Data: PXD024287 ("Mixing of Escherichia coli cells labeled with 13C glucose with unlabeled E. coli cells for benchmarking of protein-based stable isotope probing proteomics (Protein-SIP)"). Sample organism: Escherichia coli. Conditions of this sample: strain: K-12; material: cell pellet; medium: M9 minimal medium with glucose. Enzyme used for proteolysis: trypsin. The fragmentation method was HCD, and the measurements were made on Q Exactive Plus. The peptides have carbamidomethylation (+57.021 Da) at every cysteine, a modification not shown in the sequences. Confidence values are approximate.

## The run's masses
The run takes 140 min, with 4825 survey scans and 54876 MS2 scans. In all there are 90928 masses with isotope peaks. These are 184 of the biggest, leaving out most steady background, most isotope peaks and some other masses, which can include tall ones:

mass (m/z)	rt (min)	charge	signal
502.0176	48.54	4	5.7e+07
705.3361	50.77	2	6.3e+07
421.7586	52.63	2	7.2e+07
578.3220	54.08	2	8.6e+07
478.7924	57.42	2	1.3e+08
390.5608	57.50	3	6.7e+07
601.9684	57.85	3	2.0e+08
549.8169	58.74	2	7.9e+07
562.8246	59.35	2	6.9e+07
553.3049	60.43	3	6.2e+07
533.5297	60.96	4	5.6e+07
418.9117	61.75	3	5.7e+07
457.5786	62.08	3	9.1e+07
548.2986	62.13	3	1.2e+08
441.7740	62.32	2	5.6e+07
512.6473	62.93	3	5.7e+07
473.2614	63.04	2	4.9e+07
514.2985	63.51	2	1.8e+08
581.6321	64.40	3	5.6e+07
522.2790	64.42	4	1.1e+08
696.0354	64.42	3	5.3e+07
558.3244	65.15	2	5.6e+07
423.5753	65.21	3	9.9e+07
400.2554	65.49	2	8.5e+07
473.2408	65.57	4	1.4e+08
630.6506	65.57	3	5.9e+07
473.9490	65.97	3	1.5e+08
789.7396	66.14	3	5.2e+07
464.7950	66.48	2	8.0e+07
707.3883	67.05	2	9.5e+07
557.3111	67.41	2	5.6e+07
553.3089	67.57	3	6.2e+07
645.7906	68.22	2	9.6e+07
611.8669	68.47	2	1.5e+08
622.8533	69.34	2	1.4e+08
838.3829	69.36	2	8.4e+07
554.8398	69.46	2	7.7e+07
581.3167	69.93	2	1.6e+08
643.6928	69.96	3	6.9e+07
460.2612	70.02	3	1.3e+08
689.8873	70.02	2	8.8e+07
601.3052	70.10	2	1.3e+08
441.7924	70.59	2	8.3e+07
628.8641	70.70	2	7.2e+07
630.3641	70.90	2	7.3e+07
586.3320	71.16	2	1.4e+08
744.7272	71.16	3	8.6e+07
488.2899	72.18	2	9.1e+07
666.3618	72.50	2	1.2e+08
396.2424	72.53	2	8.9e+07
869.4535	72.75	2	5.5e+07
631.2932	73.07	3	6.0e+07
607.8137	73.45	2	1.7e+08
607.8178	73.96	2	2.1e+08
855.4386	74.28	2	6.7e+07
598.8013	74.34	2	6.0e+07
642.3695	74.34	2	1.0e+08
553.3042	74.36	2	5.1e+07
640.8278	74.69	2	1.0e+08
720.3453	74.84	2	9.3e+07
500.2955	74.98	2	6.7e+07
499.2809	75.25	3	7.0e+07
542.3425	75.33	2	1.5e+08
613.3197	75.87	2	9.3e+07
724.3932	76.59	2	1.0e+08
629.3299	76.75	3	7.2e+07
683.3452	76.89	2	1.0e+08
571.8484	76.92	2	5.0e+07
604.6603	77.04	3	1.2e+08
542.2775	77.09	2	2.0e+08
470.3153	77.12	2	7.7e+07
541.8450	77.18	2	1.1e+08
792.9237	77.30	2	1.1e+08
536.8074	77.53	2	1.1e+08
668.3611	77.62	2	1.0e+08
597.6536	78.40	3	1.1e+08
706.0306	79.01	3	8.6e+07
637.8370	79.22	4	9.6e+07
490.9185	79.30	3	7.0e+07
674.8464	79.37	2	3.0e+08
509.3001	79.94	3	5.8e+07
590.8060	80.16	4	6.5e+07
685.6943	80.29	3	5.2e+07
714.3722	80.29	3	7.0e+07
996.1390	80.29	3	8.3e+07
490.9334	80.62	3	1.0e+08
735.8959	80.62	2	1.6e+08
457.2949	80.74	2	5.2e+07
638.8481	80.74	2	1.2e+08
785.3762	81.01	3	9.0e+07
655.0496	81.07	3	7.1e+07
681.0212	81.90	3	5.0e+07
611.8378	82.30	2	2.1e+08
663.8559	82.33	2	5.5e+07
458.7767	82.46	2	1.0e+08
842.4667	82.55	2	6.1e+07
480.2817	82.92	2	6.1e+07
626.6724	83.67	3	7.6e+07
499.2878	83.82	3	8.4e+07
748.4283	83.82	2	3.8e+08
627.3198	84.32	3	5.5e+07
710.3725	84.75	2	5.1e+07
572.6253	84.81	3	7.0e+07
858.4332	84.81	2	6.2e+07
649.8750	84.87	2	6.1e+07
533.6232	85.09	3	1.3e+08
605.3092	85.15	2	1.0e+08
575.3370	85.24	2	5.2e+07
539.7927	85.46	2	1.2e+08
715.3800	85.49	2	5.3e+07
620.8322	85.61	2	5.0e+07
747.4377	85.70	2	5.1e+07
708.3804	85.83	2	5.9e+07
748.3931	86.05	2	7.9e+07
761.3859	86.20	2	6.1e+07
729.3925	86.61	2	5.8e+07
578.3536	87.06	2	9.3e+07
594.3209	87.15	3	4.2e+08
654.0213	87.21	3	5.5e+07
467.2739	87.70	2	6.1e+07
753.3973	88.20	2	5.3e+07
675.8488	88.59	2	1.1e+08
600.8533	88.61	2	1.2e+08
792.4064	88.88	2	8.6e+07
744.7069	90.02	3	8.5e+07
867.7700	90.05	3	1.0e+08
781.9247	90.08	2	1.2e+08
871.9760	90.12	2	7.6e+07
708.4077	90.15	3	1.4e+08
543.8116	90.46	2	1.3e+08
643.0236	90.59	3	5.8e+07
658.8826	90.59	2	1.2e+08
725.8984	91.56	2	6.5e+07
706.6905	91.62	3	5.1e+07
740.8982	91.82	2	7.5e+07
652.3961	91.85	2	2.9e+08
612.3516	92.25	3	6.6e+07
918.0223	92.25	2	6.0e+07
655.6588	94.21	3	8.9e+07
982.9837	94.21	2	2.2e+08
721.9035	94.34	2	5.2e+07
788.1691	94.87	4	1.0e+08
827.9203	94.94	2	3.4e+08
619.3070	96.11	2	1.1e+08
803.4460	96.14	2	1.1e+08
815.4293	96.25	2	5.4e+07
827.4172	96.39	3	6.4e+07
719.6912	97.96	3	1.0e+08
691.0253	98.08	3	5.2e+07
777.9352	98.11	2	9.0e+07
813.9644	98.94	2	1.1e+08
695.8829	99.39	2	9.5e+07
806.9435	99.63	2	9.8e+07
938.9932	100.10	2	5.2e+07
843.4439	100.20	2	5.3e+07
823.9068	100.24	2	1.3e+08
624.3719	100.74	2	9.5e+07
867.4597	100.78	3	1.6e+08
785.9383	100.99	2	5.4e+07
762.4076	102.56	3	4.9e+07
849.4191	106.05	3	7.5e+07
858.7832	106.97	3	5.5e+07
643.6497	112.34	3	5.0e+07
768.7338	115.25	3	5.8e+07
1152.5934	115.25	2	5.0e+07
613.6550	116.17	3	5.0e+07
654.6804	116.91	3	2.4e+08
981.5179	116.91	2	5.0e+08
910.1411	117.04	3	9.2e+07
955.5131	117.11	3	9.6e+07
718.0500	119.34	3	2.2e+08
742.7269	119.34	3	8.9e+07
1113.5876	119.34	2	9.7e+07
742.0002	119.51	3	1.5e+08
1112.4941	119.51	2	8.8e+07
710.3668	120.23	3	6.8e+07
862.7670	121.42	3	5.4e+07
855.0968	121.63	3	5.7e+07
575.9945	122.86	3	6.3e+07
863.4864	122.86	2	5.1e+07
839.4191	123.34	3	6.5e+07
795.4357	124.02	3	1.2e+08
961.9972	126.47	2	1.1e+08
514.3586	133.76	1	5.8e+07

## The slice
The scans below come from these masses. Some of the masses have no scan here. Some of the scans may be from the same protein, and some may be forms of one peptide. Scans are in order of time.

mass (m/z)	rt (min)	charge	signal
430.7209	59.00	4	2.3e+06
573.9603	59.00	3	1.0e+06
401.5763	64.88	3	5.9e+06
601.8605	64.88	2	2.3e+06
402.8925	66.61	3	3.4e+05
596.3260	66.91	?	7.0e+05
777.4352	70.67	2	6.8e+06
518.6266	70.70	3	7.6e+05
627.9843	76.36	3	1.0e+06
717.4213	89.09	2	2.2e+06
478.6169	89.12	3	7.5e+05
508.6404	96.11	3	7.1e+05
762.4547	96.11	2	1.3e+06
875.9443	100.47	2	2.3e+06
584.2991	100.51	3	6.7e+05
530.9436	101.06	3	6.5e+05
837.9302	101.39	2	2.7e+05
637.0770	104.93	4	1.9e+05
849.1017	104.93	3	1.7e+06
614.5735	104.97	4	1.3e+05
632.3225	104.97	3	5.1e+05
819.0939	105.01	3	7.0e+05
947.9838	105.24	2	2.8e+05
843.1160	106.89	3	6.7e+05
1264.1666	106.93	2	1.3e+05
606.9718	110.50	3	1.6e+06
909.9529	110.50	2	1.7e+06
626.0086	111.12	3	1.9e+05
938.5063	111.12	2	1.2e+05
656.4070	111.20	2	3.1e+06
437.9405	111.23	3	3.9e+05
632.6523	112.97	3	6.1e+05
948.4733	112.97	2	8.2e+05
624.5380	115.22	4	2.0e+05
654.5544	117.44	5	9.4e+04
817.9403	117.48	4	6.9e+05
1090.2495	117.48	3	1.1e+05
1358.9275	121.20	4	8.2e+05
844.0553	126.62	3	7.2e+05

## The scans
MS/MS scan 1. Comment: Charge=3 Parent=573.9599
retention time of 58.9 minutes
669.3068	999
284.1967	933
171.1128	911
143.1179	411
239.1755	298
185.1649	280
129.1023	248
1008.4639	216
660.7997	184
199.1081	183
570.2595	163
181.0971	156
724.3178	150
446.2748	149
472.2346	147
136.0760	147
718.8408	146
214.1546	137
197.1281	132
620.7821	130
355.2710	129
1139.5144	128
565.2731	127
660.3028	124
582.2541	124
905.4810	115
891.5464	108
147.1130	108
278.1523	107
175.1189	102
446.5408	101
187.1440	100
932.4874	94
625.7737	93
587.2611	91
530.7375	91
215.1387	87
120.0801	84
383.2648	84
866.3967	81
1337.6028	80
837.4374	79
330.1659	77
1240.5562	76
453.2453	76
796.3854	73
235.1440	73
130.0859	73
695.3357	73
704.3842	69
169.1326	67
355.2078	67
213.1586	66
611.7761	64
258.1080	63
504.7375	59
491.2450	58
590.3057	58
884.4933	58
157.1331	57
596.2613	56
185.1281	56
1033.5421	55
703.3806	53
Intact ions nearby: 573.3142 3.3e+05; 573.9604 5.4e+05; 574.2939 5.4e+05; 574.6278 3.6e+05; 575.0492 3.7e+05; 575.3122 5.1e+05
Sequence: VALVPTMGNLHDGHMK
Assignment confidence: 0.99
From: Pantothenate synthetase (panC, P31663)
Matched peaks: y1-H2O 129.10, y1-NH3 130.09, a2 143.12, y1 147.11, int AL-CO 157.13, int VP-CO 169.13, b2 171.11, int PT-H2O 181.10, int AL 185.13, int LV-CO 185.16, int VP 197.13, int PT 199.11, int LV 213.16, y2 278.15, b3 284.20, a4 355.27, b4 383.26, y4 472.23, y9 2+ 504.74, y10 2+ 570.26, y5 587.26, y11-H2O 2+ 611.78, y11 2+ 620.78, y12-H2O 2+ 660.30, y12-NH3 2+ 660.80, y12 2+ 669.31, y13 2+ 718.84, y6 724.32, y9 1008.46, y10 1139.51, y11 1240.56, y12 1337.60

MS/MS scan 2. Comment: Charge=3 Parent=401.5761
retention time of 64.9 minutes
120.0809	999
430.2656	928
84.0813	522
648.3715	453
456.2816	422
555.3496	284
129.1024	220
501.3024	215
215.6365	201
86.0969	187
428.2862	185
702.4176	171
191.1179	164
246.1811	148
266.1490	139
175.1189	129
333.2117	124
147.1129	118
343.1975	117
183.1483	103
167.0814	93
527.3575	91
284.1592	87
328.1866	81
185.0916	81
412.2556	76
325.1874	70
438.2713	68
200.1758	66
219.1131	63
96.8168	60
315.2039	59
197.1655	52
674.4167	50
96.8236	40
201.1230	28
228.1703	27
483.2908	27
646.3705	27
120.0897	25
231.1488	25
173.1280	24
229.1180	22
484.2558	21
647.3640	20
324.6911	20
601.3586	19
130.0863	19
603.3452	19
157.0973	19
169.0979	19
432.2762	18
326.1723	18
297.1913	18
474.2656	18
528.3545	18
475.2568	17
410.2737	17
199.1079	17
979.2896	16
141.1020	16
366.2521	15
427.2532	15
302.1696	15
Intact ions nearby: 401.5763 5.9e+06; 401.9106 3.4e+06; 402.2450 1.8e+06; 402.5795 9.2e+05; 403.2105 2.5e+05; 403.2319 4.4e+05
Sequence: KVDLVFAPSVK
Assignment confidence: 0.99
From: Pantothenate synthetase (panC, P31663)
Matched peaks: immonium K-NH3 84.08, immonium L/I 86.10, immonium F 120.08, y1-H2O 129.10, y1-NH3 130.09, int AP-CO 141.10, y1 147.11, int PS-CO 157.10, int PS-H2O 167.08, int AP 169.10, int PS 185.09, int FA-CO 191.12, a2 200.18, int DL-CO 201.12, y4 2+ 215.64, int FA 219.11, b2 228.17, int DL 229.12, y2 246.18, int PSV-H2O 266.15, int PSV 284.16, a3 315.20, y6 2+ 324.69, b3-H2O 325.19, b3-NH3 326.17, int VDL 328.19, y3 333.21, b3 343.20, y4-H2O 412.26, int VDLV 427.25, a4 428.29, y4 430.27, b4-H2O 438.27, b4 456.28, int DLVF 475.26, y5-H2O 483.29, y5 501.30, a5 527.36, b5 555.35, y6 648.37, b6 702.42

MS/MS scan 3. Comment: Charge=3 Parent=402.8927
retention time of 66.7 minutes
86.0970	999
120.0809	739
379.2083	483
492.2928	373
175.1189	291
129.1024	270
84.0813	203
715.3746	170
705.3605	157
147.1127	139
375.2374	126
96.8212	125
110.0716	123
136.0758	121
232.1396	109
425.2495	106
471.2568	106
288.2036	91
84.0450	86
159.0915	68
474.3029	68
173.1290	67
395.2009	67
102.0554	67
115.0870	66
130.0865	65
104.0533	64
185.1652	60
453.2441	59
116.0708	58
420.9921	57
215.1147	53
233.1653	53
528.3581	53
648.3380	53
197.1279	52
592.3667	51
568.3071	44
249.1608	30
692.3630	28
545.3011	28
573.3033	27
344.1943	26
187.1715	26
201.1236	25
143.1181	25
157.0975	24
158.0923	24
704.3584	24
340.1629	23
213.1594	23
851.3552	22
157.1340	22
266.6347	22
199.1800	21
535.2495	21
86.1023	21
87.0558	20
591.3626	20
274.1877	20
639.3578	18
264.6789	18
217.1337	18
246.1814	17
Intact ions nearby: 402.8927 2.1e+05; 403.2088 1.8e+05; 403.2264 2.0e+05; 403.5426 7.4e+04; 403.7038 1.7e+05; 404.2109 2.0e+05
Sequence: LKGGDPFIFGR
Assignment confidence: 0.99
From: Siroheme synthase (cysG, P0AEA9)
Matched peaks: immonium K-NH3 84.08, immonium L/I 86.10, immonium F 120.08, y1-NH3 158.09, y1 175.12, y2-NH3 215.11, y2 232.14, y3 379.21, b5-H2O 453.24, b5 471.26, y4 492.29, b6 568.31, y5 639.36, b7 715.37

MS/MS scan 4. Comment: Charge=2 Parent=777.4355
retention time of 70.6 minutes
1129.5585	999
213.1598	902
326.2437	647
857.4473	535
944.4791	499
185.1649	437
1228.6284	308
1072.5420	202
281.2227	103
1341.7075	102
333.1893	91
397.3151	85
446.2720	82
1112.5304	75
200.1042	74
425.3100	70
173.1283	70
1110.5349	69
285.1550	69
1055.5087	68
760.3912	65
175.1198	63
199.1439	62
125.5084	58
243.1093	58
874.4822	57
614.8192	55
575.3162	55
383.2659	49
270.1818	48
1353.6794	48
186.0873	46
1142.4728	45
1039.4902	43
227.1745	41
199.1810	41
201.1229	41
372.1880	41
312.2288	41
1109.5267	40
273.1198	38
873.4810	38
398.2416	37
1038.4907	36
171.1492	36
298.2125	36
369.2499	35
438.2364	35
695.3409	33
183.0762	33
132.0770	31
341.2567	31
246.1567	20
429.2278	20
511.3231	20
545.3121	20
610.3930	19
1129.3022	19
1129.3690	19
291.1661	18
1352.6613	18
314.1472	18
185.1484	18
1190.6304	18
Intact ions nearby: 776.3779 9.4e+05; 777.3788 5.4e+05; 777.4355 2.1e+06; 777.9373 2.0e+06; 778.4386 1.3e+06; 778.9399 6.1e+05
Sequence: VLLVGQSPNAELSAR
Assignment confidence: 0.99
From: Outer membrane lipoprotein DolP (dolP, P64598)
Matched peaks: int LS-CO 173.13, y1 175.12, a2 185.16, int GQ 186.09, int LL-CO 199.18, int LS 201.12, b2 213.16, int LL 227.17, y2 246.16, int LVG 270.18, int GQS 273.12, int VGQ 285.16, b3 326.24, y3 333.19, y7-NH3 2+ 372.19, int LLVG 383.27, a4 397.32, int LVGQ 398.24, b4 425.31, y8 2+ 429.23, y4 446.27, y5 575.32, b6 610.39, y12 2+ 614.82, y7 760.39, y8 857.45, y9 944.48, y10-NH3 1055.51, y10 1072.54, y11-NH3 1112.53, y11 1129.56, y12 1228.63, y13 1341.71

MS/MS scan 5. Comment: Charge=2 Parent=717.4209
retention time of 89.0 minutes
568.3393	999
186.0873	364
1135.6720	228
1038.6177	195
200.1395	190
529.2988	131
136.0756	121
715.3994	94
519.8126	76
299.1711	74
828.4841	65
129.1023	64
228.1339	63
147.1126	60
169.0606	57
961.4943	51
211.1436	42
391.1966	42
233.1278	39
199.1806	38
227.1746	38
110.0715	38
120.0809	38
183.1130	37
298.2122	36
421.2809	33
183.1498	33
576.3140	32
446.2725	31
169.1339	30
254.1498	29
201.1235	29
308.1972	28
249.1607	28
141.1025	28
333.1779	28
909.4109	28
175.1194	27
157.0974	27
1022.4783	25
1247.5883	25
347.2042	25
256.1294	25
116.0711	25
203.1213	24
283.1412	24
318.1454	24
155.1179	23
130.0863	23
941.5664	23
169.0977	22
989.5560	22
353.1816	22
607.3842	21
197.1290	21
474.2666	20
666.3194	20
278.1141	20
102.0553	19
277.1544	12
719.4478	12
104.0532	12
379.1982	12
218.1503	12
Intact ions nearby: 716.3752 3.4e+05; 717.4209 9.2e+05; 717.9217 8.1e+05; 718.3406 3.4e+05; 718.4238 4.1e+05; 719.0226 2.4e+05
Sequence: ANLPPLLSVPVGEK
Assignment confidence: 0.99
From: Sigma-E factor regulatory protein RseB (rseB, P0AFY0)
Matched peaks: immonium E 102.06, y1-H2O 129.10, y1-NH3 130.09, y1 147.11, int VG 157.10, b2-NH3 169.06, int VP-CO 169.13, int LS-H2O 183.11, int LP-CO 183.15, b2 186.09, int VP 197.13, int LL-CO 199.18, int NL-CO 200.14, int LS 201.12, int LP 211.14, int LL 227.17, int NL 228.13, int PVG 254.15, b3 299.17, int LPP 308.20, y3 333.18, b4-NH3 379.20, int LPPL 421.28, y10 2+ 519.81, y5 529.30, y11 2+ 568.34, int PPLLSV 607.38, y7 715.40, b7 719.45, y8 828.48, y9 941.57, y10 1038.62, y11 1135.67

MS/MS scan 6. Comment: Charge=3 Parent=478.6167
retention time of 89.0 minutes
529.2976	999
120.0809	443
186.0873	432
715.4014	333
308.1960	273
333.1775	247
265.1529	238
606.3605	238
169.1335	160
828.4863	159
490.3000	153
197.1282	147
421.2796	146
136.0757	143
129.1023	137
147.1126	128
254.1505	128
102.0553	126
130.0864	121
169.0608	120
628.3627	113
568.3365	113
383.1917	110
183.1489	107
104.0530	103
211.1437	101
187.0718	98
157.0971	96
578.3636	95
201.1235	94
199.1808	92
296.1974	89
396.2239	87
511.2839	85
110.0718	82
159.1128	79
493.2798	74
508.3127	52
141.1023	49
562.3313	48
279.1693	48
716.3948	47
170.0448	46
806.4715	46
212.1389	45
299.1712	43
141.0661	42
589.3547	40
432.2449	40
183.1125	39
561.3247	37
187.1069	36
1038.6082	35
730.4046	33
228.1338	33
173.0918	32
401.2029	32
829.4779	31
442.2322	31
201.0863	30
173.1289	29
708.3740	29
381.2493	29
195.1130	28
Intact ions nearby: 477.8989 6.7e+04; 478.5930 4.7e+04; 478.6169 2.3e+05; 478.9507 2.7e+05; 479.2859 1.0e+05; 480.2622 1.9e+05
The same neutral mass as scan 5, in a different charge state and at about the same time. Recurring here: that scan's b3, y1, y3, y5, y7, y8, y10 and y11 2+.
Sequence: ANLPPLLSVPVGEK
Assignment confidence: 0.99
From: Sigma-E factor regulatory protein RseB (rseB, P0AFY0)
Matched peaks: immonium E 102.06, y1-H2O 129.10, y1-NH3 130.09, y1 147.11, int VG 157.10, int SV-CO 159.11, b2-NH3 169.06, int VP-CO 169.13, int LS-CO 173.13, int LS-H2O 183.11, int LP-CO 183.15, b2 186.09, int GE 187.07, int SV 187.11, int PP 195.11, int VP 197.13, int LS 201.12, int LP 211.14, int NL 228.13, int PVG 254.15, y5 2+ 265.15, int VPV 296.20, b3 299.17, int LPP 308.20, y3 333.18, int PVGE 383.19, b4 396.22, int LPPL 421.28, y4 432.24, b5 493.28, int PPLLS 508.31, y5-H2O 511.28, y5 529.30, y11 2+ 568.34, a6 578.36, b6 606.36, y6 628.36, y7 715.40, b8 806.47, y8 828.49, y10 1038.61

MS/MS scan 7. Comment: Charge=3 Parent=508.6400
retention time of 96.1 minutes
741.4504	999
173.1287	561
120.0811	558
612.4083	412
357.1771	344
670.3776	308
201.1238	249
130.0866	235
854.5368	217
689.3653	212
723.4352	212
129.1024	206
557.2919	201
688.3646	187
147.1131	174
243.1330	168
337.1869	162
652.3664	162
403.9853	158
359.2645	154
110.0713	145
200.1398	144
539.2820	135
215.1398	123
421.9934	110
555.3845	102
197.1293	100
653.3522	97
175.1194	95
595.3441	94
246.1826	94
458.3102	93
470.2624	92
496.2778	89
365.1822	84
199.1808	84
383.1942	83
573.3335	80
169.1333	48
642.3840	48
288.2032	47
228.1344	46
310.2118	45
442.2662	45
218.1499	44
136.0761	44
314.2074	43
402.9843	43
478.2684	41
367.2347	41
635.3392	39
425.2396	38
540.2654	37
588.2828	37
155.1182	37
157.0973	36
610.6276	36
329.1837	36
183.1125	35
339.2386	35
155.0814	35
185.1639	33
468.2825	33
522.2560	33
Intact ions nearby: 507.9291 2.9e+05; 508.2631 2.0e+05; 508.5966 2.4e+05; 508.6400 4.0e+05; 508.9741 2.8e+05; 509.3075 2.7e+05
Sequence: TVLENIIEGPVIVK
Assignment confidence: 0.99
From: L-cystine transport system ATP-binding protein TcyN (tcyN, P37774)
Matched peaks: y1-H2O 129.10, y1-NH3 130.09, y1 147.11, int GP 155.08, int PV-CO 169.13, a2 173.13, b2-H2O 183.11, int PV 197.13, int NI-CO 200.14, b2 201.12, int LE-CO 215.14, int NI 228.13, int LE 243.13, y2 246.18, int PVI 310.21, b3 314.21, int LEN 357.18, y3 359.26, int GPVI 367.23, int EGPV 383.19, b4-H2O 425.24, int LENI 470.26, b5-H2O 539.28, b5-NH3 540.27, y5 555.38, b5 557.29, y6 612.41, a6 642.38, b6-H2O 652.37, b6-NH3 653.35, b6 670.38, y7-H2O 723.44, y7 741.45, y8 854.54

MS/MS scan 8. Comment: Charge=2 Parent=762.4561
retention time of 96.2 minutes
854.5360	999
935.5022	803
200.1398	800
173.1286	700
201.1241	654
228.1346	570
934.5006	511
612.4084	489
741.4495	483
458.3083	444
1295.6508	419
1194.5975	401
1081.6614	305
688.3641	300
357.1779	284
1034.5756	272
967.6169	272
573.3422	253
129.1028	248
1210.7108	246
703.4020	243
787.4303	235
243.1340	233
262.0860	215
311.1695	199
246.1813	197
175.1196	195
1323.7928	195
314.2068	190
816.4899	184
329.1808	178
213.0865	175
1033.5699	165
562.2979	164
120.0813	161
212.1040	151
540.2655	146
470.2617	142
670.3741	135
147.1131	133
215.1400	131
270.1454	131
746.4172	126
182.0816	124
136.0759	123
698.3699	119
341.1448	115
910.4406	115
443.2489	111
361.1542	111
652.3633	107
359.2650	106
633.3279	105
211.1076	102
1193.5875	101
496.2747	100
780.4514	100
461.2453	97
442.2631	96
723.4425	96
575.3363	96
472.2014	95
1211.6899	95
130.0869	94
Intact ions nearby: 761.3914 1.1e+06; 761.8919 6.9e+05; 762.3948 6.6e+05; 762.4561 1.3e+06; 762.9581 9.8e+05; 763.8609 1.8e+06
The same neutral mass as scan 7, in a different charge state and at about the same time. The peaks in common include that scan's b3, b6, y1, y2, y3, y6, y7 and y8.
Sequence: TVLENIIEGPVIVK
Assignment confidence: 0.99
From: L-cystine transport system ATP-binding protein TcyN (tcyN, P37774)
Matched peaks: y1-H2O 129.10, y1-NH3 130.09, y1 147.11, a2 173.13, b2 201.12, y2 246.18, b3 314.21, int LEN 357.18, y3 359.27, b4 443.25, int LENI 470.26, b5-NH3 540.27, y6 612.41, b6-H2O 652.36, b6 670.37, y7-H2O 723.44, y7 741.45, y8 854.54, y9 967.62, y10 1081.66, y11 1210.71, y12 1323.79

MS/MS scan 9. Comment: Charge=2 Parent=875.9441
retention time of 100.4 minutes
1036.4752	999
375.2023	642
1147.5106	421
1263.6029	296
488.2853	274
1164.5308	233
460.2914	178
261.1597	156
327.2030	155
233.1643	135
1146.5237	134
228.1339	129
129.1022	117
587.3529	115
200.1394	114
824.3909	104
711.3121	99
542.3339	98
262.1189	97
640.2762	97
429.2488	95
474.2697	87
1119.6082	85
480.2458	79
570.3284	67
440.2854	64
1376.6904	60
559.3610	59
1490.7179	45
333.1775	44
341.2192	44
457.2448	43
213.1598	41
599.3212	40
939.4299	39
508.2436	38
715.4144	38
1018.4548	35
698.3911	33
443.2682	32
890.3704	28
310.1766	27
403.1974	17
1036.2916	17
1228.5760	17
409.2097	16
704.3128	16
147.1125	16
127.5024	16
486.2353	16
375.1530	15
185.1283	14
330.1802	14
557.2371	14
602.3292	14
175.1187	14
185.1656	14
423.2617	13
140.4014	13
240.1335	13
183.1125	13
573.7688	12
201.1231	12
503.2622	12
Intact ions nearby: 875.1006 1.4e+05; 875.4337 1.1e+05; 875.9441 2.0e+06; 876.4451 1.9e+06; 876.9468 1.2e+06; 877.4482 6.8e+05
Sequence: LFNLVQPDIACFGEK
Assignment confidence: 0.99
From: Pantothenate synthetase (panC, P31663)
Matched peaks: y1-H2O 129.10, y1 147.11, int IA 185.13, int LV-CO 185.17, int NL-CO 200.14, int LV 213.16, int NL 228.13, a2 233.16, b2 261.16, int FN 262.12, int NLV 327.20, y3 333.18, int LVQ 341.22, b3 375.20, a4 460.29, int FNLV 474.27, y4 480.25, b4 488.29, int PDIAC 557.24, a5 559.36, b5-NH3 570.33, y10-H2O 2+ 573.77, b5 587.35, y5 640.28, b6-NH3 698.39, y6 711.31, b6 715.41, y7 824.39, y8 939.43, y9-H2O 1018.45, y9 1036.48, y10-H2O 1146.52, y10-NH3 1147.51, y10 1164.53, y11 1263.60, y12 1376.69, y13 1490.72

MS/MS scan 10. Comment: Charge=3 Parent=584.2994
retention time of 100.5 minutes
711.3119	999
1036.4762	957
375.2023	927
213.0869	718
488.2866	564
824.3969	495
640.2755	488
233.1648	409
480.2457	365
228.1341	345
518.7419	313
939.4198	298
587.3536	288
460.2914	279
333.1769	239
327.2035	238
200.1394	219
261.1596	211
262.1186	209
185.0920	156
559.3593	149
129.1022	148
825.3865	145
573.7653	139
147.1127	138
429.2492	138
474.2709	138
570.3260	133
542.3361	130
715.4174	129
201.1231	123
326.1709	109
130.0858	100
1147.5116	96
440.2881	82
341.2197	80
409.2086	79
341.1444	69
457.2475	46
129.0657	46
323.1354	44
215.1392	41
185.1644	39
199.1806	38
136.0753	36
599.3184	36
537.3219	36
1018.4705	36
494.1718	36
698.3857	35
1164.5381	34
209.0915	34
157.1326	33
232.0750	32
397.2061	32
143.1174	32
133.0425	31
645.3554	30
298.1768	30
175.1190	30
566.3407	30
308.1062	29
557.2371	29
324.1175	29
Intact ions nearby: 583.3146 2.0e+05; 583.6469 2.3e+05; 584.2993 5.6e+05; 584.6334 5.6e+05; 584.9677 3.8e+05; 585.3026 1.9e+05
The same neutral mass as scan 9, in a different charge state and at about the same time. Shared peaks include scan 9's y3, y4, y5, y6, y7, y8, y9 and y10.
Sequence: LFNLVQPDIACFGEK
Assignment confidence: 0.99
From: Pantothenate synthetase (panC, P31663)
Matched peaks: y1-H2O 129.10, y1-NH3 130.09, immonium C(cam) 133.04, y1 147.11, int PD-CO 185.09, int NL-CO 200.14, int PD 213.09, int NL 228.13, int AC 232.08, a2 233.16, b2 261.16, int FN 262.12, int CF 308.11, int PDI 326.17, int NLV 327.20, y3 333.18, int QPD 341.14, int LVQ 341.22, b3 375.20, int PDIA 397.21, a4 460.29, int FNLV 474.27, y4 480.25, b4 488.29, int CFGE 494.17, y9 2+ 518.74, int PDIAC 557.24, a5 559.36, b5-NH3 570.33, y10-H2O 2+ 573.77, b5 587.35, y5 640.28, b6-NH3 698.39, y6 711.31, b6 715.42, y7 824.40, y8 939.42, y9-H2O 1018.47, y9 1036.48, y10-NH3 1147.51, y10 1164.54

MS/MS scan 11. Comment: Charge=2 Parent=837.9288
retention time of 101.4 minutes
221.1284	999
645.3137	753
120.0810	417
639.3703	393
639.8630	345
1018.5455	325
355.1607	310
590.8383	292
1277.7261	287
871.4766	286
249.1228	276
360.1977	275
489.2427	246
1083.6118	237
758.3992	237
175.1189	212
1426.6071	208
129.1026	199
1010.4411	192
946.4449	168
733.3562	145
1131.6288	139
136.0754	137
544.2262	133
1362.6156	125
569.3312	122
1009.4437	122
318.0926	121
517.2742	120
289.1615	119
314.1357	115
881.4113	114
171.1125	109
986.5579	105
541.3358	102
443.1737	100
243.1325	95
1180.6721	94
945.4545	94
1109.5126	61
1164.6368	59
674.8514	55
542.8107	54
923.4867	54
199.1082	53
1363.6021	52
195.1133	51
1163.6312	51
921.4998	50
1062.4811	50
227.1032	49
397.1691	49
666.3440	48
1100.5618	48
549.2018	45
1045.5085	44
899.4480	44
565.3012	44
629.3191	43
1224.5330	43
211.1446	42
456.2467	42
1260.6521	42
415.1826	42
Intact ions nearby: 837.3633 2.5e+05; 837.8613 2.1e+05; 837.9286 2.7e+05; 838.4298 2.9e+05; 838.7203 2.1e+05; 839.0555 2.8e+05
Sequence: TPDTELFLLPGMANR
Assignment confidence: 0.99
From: Uncharacterized protein YjgR (yjgR, P39342)
Matched peaks: immonium F 120.08, a2 171.11, y1 175.12, b2 199.11, y2 289.16, b3 314.14, y3 360.20, b4-H2O 397.17, b4 415.18, int PDTE 443.17, b5 544.23, y6 645.31, y7 758.40, y8 871.48, b8-H2O 899.45, y9 1018.55, y10 1131.63, y11 1260.65
Likely interfering peptide: AVLEGVPEQPLTPPPGIVTVNIDR [z=3] - y4 517.27, b6 569.33, b9 923.49, y9 986.56, y10 1083.61, y11 1180.67, y12 1277.73

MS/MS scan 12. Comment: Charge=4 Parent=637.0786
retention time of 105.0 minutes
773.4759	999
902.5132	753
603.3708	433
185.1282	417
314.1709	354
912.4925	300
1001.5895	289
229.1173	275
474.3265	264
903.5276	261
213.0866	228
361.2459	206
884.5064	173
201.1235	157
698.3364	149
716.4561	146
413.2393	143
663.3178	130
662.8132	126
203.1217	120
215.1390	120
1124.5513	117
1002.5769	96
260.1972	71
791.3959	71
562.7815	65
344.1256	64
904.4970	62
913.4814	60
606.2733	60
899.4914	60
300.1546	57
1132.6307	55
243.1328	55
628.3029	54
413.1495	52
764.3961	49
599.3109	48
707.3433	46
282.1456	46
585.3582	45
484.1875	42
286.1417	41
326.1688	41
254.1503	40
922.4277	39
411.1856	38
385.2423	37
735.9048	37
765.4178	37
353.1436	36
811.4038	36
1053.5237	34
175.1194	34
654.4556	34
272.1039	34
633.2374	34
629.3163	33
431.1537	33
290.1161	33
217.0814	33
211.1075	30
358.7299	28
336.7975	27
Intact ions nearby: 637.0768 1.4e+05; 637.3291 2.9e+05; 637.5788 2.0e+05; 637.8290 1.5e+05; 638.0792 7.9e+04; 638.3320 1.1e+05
Sequence: ALEVADKANPDMSAMVEGIELTLK
Assignment confidence: 0.99
From: Protein GrpE (grpE, P09372)
Matched peaks: b2 185.13, int EV-CO 201.12, int EV-H2O 211.11, int PD 213.09, int LT 215.14, int EV 229.12, int LE 243.13, y2 260.20, int MSA-H2O 272.10, int EVA-H2O 282.15, int VAD 286.14, int MSA 290.12, int EVA 300.15, b3 314.17, int PDM 344.13, y6 2+ 358.73, y3 361.25, a4 385.24, b4 413.24, y4 474.33, b11 2+ 562.78, y5-H2O 585.36, b6 599.31, y5 603.37, b12 2+ 628.30, int PDMSAM 633.24, b13-H2O 2+ 662.81, b13-H2O 2+ iso1 663.32, b14-H2O 2+ 698.34, b14 2+ 707.34, y6 716.46, y7 773.48, y8-H2O 884.51, y8 902.51, y9 1001.59, b11 1124.55, y10 1132.63

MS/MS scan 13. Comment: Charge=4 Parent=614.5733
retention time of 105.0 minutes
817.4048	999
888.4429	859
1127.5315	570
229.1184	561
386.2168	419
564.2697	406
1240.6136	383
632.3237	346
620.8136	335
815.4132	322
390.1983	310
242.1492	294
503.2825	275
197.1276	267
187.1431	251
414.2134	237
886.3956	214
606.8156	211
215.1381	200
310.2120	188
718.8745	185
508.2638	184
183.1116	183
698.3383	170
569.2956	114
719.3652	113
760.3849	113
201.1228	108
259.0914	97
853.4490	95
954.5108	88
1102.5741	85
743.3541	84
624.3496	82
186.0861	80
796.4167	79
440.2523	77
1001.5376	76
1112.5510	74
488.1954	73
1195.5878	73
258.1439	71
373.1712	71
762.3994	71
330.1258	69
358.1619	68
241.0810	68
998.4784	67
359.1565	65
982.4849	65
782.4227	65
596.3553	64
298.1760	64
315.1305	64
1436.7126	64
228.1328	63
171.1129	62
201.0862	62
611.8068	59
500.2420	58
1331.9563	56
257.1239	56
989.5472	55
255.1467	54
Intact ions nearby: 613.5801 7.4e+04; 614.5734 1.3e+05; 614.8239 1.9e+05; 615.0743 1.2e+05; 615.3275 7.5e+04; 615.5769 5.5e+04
Sequence: LQAGERDLDEIITIAGQELNEK
Assignment confidence: 0.99
From: Pantothenate synthetase (panC, P31663)
Matched peaks: int GQ 186.09, int IT-CO 187.14, int IT-H2O 197.13, int DL-CO 201.12, int IT 215.14, int LN 228.13, int DL 229.12, b2 242.15, int QAG 257.12, y2-H2O 258.14, int GQE 315.13, int LDE 358.16, y3-NH3 373.17, y3 390.20, y4 503.28, b10 2+ 564.27, b11-H2O 2+ 611.81, b11 2+ 620.81, y5 632.32, b13-H2O 2+ 718.87, b13-NH3 2+ 719.37, y6-NH3 743.35, y6 760.38, y7 817.40, y8 888.44, y10 1102.57, b10 1127.53, b11 1240.61

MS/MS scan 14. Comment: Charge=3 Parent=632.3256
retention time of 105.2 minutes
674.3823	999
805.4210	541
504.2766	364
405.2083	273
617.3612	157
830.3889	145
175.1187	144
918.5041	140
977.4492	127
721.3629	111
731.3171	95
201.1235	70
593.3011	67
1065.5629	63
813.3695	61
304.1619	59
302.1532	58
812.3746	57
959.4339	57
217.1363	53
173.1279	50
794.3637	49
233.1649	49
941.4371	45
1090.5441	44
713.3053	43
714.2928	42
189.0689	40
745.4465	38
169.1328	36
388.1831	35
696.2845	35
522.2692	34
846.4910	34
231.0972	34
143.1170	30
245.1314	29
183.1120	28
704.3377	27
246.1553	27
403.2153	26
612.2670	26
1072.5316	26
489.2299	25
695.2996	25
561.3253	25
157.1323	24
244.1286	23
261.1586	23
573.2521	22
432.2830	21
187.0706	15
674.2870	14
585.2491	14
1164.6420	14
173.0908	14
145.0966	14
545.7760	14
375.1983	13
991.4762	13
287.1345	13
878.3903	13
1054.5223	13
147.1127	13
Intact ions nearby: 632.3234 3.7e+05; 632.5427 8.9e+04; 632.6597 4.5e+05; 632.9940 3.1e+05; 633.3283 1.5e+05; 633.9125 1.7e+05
Sequence: VTTENGEVFLMGLVTER
Assignment confidence: 0.99
From: Outer membrane lipoprotein DolP (dolP, P64598)
Matched peaks: a2 173.13, y1 175.12, b2-H2O 183.11, int GE 187.07, int MG 189.07, b2 201.12, int LM-CO 217.14, int TE 231.10, int FL-CO 233.16, y4-NH3 2+ 244.13, int LM 245.13, int FL 261.16, y2-NH3 287.13, int LMG 302.15, y2 304.16, y3-NH3 388.18, y7 2+ 403.22, y3 405.21, y4 504.28, b6-NH3 585.25, y5 617.36, y6 674.38, b7-H2O 713.31, b7-NH3 714.29, b7 731.32, y7 805.42, b8-H2O 812.37, b8-NH3 813.37, b8 830.39, y8 918.50, b9 977.45, b10-H2O 1072.53, b10 1090.54, y10 1164.64

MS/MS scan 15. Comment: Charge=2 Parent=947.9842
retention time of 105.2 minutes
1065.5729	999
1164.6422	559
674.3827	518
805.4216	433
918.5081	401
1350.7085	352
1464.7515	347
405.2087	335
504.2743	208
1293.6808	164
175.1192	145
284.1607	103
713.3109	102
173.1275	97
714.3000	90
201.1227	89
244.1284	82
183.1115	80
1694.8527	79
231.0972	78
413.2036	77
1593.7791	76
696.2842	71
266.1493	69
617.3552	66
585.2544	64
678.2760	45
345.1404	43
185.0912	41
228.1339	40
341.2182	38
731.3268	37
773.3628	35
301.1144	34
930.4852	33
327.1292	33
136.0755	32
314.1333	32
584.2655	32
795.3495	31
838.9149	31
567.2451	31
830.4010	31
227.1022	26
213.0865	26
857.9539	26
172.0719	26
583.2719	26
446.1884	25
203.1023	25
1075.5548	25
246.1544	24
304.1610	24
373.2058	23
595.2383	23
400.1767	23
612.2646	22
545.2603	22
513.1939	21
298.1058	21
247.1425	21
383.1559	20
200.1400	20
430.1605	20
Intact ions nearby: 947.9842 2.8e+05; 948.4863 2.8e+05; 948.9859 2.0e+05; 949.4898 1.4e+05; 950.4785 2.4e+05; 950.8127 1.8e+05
The same neutral mass as scan 14, in a different charge state and at about the same time. Shared peaks include scan 14's y2, y3, y4, y5, y6, y7, y8 and y10.
Sequence: VTTENGEVFLMGLVTER
Assignment confidence: 0.99
From: Outer membrane lipoprotein DolP (dolP, P64598)
Matched peaks: int NG 172.07, a2 173.13, y1 175.12, b2-H2O 183.11, int TT-H2O 185.09, b2 201.12, int TT 203.10, int TE-H2O 213.09, int TE 231.10, int VF 247.14, b3-H2O 284.16, int ENG 301.11, y2 304.16, int TEN-H2O 327.13, int TEN 345.14, y3 405.21, b4-H2O 413.20, int TTEN 446.19, y4 504.27, b5 545.26, b6-H2O 584.27, b6-NH3 585.25, y5 617.36, y6 674.38, b7-H2O 713.31, b7-NH3 714.30, b7 731.33, y7 805.42, y15-H2O 2+ 838.91, y8 918.51, y9 1065.57, y10 1164.64, y11 1293.68, y12 1350.71, y13 1464.75, y14 1593.78, y15 1694.85

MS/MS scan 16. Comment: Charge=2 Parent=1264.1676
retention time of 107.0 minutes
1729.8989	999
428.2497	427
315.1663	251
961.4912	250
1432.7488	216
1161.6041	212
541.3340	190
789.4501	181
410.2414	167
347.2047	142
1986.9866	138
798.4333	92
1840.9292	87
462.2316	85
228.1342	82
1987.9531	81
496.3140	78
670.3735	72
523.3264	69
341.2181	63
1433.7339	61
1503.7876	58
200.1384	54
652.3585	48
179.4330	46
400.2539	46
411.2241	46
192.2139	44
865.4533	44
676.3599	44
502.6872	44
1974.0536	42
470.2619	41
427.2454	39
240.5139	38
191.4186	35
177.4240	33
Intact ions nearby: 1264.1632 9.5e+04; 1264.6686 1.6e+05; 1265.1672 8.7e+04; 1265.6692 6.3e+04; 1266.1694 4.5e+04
Sequence: SINLLEQPEAGTITVGDITIDTAR
Assignment confidence: 0.99
From: L-cystine transport system ATP-binding protein TcyN (tcyN, P37774)
Matched peaks: int IN-CO 200.14, int IN 228.13, b3 315.17, int INL 341.22, y3 347.20, a4 400.25, b4-H2O 410.24, b4-NH3 411.22, b4 428.25, y4 462.23, int NLLE 470.26, b5-H2O 523.33, b5 541.33, b6-H2O 652.36, b6 670.37, y6 676.36, y7 789.45, b7 798.43, y17 2+ 865.45, y9 961.49, y11 1161.60, y14 1432.75, y15 1503.79, y17 1729.90, y18-NH3 1840.93, y19 1986.99

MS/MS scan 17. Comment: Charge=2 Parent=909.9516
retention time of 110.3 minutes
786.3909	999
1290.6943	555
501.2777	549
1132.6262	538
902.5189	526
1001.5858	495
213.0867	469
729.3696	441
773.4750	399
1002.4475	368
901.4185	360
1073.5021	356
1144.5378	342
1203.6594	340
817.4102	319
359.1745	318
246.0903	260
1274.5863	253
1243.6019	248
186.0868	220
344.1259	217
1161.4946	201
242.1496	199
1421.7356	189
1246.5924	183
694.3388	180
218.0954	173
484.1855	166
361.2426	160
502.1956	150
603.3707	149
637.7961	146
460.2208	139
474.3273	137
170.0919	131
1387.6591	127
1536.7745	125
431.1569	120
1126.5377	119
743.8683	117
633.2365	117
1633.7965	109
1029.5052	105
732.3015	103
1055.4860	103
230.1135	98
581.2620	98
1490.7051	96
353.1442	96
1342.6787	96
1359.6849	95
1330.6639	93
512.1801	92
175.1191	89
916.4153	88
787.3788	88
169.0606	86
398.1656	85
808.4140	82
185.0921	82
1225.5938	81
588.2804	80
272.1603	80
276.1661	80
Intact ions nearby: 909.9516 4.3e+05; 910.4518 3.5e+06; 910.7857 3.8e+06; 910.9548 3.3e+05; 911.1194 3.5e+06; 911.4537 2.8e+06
Compared with scan 12, the neutral mass is about 726.40 Da lighter. Shared peaks include that scan's y3, y4, y5, y7, y8, y9 and y10.
Sequence: ANPDMSAMVEGIELTLK
Assignment confidence: 0.99
From: Protein GrpE (grpE, P09372)
Matched peaks: b2-NH3 169.06, b2 186.09, int PDM 344.13, y3 361.24, b4 398.17, int PDMS 431.16, y4 474.33, int PDMSA 502.20, b5-NH3 512.18, y5 603.37, int PDMSAM 633.24, y7 773.48, y15 2+ 817.41, y8 902.52, y9 1001.59, y10 1132.63, y11 1203.66, y12 1290.69, y13 1421.74, y14 1536.77
Likely interfering peptide: NMITGAAQMDGAILVVAATDGPMPQTR [z=3] - y1 175.12, b2 246.09, y2 276.17, b3 359.17, b4 460.22, y4 501.28, b6 588.28, y6 729.37, y7 786.39, b8 787.38, y8 901.42, y10 1073.50, y11 1144.54, b12 1161.49, y12 1243.60, b13 1274.59, y13 1342.68, b14 1387.66

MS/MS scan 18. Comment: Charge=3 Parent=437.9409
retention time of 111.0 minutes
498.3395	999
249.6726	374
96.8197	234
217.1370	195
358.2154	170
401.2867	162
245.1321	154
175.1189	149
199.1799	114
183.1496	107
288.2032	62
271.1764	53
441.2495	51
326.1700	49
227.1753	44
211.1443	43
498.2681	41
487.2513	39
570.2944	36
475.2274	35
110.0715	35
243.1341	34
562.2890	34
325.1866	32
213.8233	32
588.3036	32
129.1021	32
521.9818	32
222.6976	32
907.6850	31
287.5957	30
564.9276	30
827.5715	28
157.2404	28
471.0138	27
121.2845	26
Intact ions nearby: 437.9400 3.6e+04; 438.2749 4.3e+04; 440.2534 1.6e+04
Sequence: MLIIETLPLLR
Assignment confidence: 0.99
From: Pantothenate synthetase (panC, P31663)
Matched peaks: y1 175.12, int LP-CO 183.15, int LI-CO 199.18, int LP 211.14, a2 217.14, int LI 227.18, int IE 243.13, b2 245.13, y4 2+ 249.67, y2-NH3 271.18, y2 288.20, b3 358.22, y3 401.29, y4 498.34

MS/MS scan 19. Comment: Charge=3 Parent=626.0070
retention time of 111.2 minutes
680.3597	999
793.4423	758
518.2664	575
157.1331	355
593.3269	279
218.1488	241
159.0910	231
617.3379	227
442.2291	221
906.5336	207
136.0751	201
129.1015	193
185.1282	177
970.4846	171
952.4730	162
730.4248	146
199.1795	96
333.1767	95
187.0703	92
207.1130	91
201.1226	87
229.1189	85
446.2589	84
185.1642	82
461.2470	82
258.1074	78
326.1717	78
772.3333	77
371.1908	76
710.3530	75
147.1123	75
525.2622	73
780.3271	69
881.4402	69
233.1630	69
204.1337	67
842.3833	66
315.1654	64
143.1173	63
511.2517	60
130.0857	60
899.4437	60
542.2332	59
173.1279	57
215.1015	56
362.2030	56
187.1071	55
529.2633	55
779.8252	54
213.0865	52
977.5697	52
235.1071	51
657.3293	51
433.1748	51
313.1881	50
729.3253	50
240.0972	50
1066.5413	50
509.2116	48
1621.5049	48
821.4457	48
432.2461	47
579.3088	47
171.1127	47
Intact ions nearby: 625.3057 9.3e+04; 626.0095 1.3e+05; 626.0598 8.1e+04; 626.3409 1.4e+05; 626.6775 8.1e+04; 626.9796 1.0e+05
Sequence: AIQELGTGEALISFLDAK
Assignment confidence: 0.99
From: Uncharacterized protein YjgR (yjgR, P39342)
Matched peaks: y1-H2O 129.10, y1-NH3 130.09, int LG-CO 143.12, y1 147.11, a2 157.13, int LG 171.11, b2 185.13, int GE 187.07, y2-NH3 201.12, int SF-CO 207.11, y2 218.15, int LD 229.12, int SF 235.11, int QE-H2O 240.10, int QE 258.11, b3 313.19, y3-H2O 315.17, y3 333.18, int IQE 371.19, b4 442.23, y4 446.26, y5 593.33, y6 680.36, y7 793.44, b9-H2O 881.44, b9 899.44, y8 906.53, b10-H2O 952.47, b10 970.48, y9 977.57, b11-NH3 1066.54

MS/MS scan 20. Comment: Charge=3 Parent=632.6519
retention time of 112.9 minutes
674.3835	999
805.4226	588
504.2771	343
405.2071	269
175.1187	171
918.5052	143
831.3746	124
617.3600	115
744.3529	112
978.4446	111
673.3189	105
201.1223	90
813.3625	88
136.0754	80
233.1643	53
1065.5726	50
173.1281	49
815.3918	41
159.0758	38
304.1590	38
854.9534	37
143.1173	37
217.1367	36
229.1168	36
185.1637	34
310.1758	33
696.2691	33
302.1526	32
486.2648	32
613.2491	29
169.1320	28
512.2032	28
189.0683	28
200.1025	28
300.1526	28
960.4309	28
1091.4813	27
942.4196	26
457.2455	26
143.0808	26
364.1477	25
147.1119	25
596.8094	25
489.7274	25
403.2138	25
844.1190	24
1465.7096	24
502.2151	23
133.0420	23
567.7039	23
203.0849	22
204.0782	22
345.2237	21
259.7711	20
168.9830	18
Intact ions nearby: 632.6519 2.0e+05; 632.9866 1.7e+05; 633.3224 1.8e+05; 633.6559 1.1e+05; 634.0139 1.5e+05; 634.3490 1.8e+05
Against scan 14, the neutral mass is about 0.98 Da heavier. The peaks in common include that scan's y2, y3, y4, y5, y6, y7, y7 2+ and y8. Moved by the same mass: that scan's b8 to 831.37, b9 to 978.44.
Sequence: VTTEN(+0.98)GEVFLMGLVTER
Assignment confidence: 0.90
From: Outer membrane lipoprotein DolP (dolP, P64598)
Matched peaks: a2 173.13, y1 175.12, int MG 189.07, b2 201.12, int EV 229.12, int LMG 302.15, y2 304.16, y7 2+ 403.21, y3 405.21, y4-H2O 486.26, y4 504.28, y5 617.36, y6 674.38, y7 805.42, b8-H2O 813.36, b8 831.37, y8 918.51, b9-H2O 960.43, b9 978.44, y9 1065.57

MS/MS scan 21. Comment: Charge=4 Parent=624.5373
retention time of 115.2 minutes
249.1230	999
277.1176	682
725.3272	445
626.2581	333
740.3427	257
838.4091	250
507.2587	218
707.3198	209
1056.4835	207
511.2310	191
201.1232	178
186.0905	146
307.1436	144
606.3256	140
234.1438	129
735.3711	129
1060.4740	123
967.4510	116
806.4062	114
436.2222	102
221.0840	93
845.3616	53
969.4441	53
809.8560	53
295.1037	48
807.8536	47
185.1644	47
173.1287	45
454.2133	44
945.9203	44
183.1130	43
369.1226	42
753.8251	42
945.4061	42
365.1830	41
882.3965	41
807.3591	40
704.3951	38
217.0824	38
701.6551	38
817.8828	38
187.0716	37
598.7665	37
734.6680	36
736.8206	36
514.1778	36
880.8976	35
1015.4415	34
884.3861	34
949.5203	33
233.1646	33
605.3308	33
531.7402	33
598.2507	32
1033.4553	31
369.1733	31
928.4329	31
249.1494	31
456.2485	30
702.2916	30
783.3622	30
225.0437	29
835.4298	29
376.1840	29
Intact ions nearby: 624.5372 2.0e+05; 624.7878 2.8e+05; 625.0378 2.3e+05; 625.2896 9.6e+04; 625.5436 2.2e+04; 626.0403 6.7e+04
Sequence: none found

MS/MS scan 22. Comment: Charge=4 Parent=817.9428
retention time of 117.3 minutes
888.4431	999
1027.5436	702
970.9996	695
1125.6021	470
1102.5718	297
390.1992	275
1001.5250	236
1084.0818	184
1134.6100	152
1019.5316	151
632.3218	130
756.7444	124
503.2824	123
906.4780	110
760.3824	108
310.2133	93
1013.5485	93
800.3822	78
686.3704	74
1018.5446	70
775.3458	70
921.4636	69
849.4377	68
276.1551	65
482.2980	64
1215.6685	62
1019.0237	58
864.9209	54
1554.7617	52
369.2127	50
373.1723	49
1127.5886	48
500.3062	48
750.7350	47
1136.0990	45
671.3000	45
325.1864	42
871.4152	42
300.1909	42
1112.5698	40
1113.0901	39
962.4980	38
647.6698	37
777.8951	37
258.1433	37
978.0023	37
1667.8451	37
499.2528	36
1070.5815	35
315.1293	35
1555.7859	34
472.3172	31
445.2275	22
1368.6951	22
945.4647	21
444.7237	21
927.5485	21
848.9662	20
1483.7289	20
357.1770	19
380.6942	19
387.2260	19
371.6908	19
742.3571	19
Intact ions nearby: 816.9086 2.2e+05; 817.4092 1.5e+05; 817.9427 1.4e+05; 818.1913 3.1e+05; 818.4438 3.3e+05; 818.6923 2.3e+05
Compared with scan 13, this peptide measures about 813.48 Da heavier. Recurring here: that scan's y3, y4, y5, y6, y8 and y10. Moved by the same mass, divided by the ion's charge: that scan's b10 2+ to 971.00 (b18 2+ here), b11 2+ to 1027.54 (b19 2+ here).
Sequence: VLSSIADKLQAGERDLDEIITIAGQELNEK
Assignment confidence: 0.90
From: Pantothenate synthetase (panC, P31663)
Matched peaks: y2-H2O 258.14, y2 276.16, b3 300.19, int GQE 315.13, int ELN 357.18, b4-H2O 369.21, y6-H2O 2+ 371.69, y3-NH3 373.17, y6 2+ 380.69, b4 387.23, y3 390.20, y8 2+ 444.72, y8 2+ iso1 445.23, b5-H2O 482.30, b5 500.31, y4 503.28, y5 632.32, b18 3+ 647.67, b7 686.37, b21 3+ 756.74, y6 760.38, y14-H2O 2+ 777.90, y7-NH3 800.38, b16 2+ 848.97, y8-NH3 871.42, y8 888.44, b17 2+ 906.48, b9 927.55, b18-NH3 2+ 962.50, b18 2+ 971.00, y9 1001.53, b19-H2O 2+ 1018.54, b19-NH3 2+ 1019.02, y28 3+ 1019.53, b19 2+ 1027.54, b20 2+ 1084.08, y10 1102.57, b21-H2O 2+ 1125.60, b21 2+ 1134.61, y11 1215.67, y14-NH3 1555.79

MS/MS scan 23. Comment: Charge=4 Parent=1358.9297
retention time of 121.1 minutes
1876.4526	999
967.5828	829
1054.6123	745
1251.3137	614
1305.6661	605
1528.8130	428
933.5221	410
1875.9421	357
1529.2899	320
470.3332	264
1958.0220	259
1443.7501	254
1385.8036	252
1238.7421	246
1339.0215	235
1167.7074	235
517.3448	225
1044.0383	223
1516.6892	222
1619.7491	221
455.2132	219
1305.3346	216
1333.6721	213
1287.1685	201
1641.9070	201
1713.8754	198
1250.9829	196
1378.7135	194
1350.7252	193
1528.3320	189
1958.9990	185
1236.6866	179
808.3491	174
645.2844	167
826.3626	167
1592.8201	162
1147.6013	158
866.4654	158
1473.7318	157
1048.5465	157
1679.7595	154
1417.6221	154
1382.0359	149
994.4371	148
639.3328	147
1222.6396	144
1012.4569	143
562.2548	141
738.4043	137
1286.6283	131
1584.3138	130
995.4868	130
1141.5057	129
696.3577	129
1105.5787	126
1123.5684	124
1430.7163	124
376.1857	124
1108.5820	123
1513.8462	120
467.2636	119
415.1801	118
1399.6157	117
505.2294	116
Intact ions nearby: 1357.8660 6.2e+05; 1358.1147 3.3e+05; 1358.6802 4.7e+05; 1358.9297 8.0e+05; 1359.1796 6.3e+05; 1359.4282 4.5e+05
Sequence: unknown

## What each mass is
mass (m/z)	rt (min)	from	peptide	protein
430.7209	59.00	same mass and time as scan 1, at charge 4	VALVPTMGNLHDGHMK	panC
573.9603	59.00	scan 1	VALVPTMGNLHDGHMK	panC
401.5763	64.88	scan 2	KVDLVFAPSVK	panC
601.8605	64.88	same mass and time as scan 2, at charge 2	KVDLVFAPSVK	panC
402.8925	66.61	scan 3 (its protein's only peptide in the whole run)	LKGGDPFIFGR	cysG (rests on one peptide)
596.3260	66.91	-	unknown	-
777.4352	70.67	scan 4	VLLVGQSPNAELSAR	dolP
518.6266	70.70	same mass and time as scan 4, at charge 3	VLLVGQSPNAELSAR	dolP
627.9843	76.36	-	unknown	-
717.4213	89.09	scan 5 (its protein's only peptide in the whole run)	ANLPPLLSVPVGEK	rseB (rests on one peptide)
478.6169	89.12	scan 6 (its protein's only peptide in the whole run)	ANLPPLLSVPVGEK	rseB (rests on one peptide)
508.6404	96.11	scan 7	TVLENIIEGPVIVK	tcyN
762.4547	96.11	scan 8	TVLENIIEGPVIVK	tcyN
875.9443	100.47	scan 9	LFNLVQPDIACFGEK	panC
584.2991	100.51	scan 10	LFNLVQPDIACFGEK	panC
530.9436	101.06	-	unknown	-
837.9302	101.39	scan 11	TPDTELFLLPGMANR	yjgR
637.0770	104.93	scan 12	ALEVADKANPDMSAMVEGIELTLK	grpE
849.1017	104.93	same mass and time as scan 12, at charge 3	ALEVADKANPDMSAMVEGIELTLK	grpE
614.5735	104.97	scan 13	LQAGERDLDEIITIAGQELNEK	panC
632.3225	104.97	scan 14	VTTENGEVFLMGLVTER	dolP
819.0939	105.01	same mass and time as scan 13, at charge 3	LQAGERDLDEIITIAGQELNEK	panC
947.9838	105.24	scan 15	VTTENGEVFLMGLVTER	dolP
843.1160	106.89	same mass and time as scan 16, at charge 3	SINLLEQPEAGTITVGDITIDTAR	tcyN
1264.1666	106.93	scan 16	SINLLEQPEAGTITVGDITIDTAR	tcyN
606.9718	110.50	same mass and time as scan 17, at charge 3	ANPDMSAMVEGIELTLK	grpE
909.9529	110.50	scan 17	ANPDMSAMVEGIELTLK	grpE
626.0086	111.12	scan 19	AIQELGTGEALISFLDAK	yjgR
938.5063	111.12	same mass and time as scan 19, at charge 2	AIQELGTGEALISFLDAK	yjgR
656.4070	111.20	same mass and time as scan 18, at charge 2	MLIIETLPLLR	panC
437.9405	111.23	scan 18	MLIIETLPLLR	panC
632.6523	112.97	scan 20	VTTEN(+0.98)GEVFLMGLVTER	dolP
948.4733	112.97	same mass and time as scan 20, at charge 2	VTTEN(+0.98)GEVFLMGLVTER	dolP
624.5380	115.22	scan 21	unknown	-
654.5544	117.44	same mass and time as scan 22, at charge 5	VLSSIADKLQAGERDLDEIITIAGQELNEK	panC
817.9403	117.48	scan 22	VLSSIADKLQAGERDLDEIITIAGQELNEK	panC
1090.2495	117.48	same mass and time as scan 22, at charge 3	VLSSIADKLQAGERDLDEIITIAGQELNEK	panC
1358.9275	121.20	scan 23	unknown	-
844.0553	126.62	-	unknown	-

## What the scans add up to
- Scans 1, 2, 9, 10, 13, 18 and 22: 6 peptides of Pantothenate synthetase (panC, P31663). These scans cover residues 1-11, 24-39, 86-96, 137-151 and 207-236 of its 283 residues.
- Scans 4, 14, 15 and 20: 2 peptides of Outer membrane lipoprotein DolP (dolP, P64598). These scans cover residues 79-93 and 149-165 of its 191 residues.
- Scans 7, 8 and 16: 2 peptides of L-cystine transport system ATP-binding protein TcyN (tcyN, P37774). These scans cover residues 48-71 and 101-114 of its 250 residues.
- Scans 11 and 19: 2 peptides of Uncharacterized protein YjgR (yjgR, P39342). These scans cover residues 10-24 and 352-369 of its 500 residues.
- Scans 12 and 17: 2 peptides of Protein GrpE (grpE, P09372). These scans cover residues 105-128 of its 197 residues.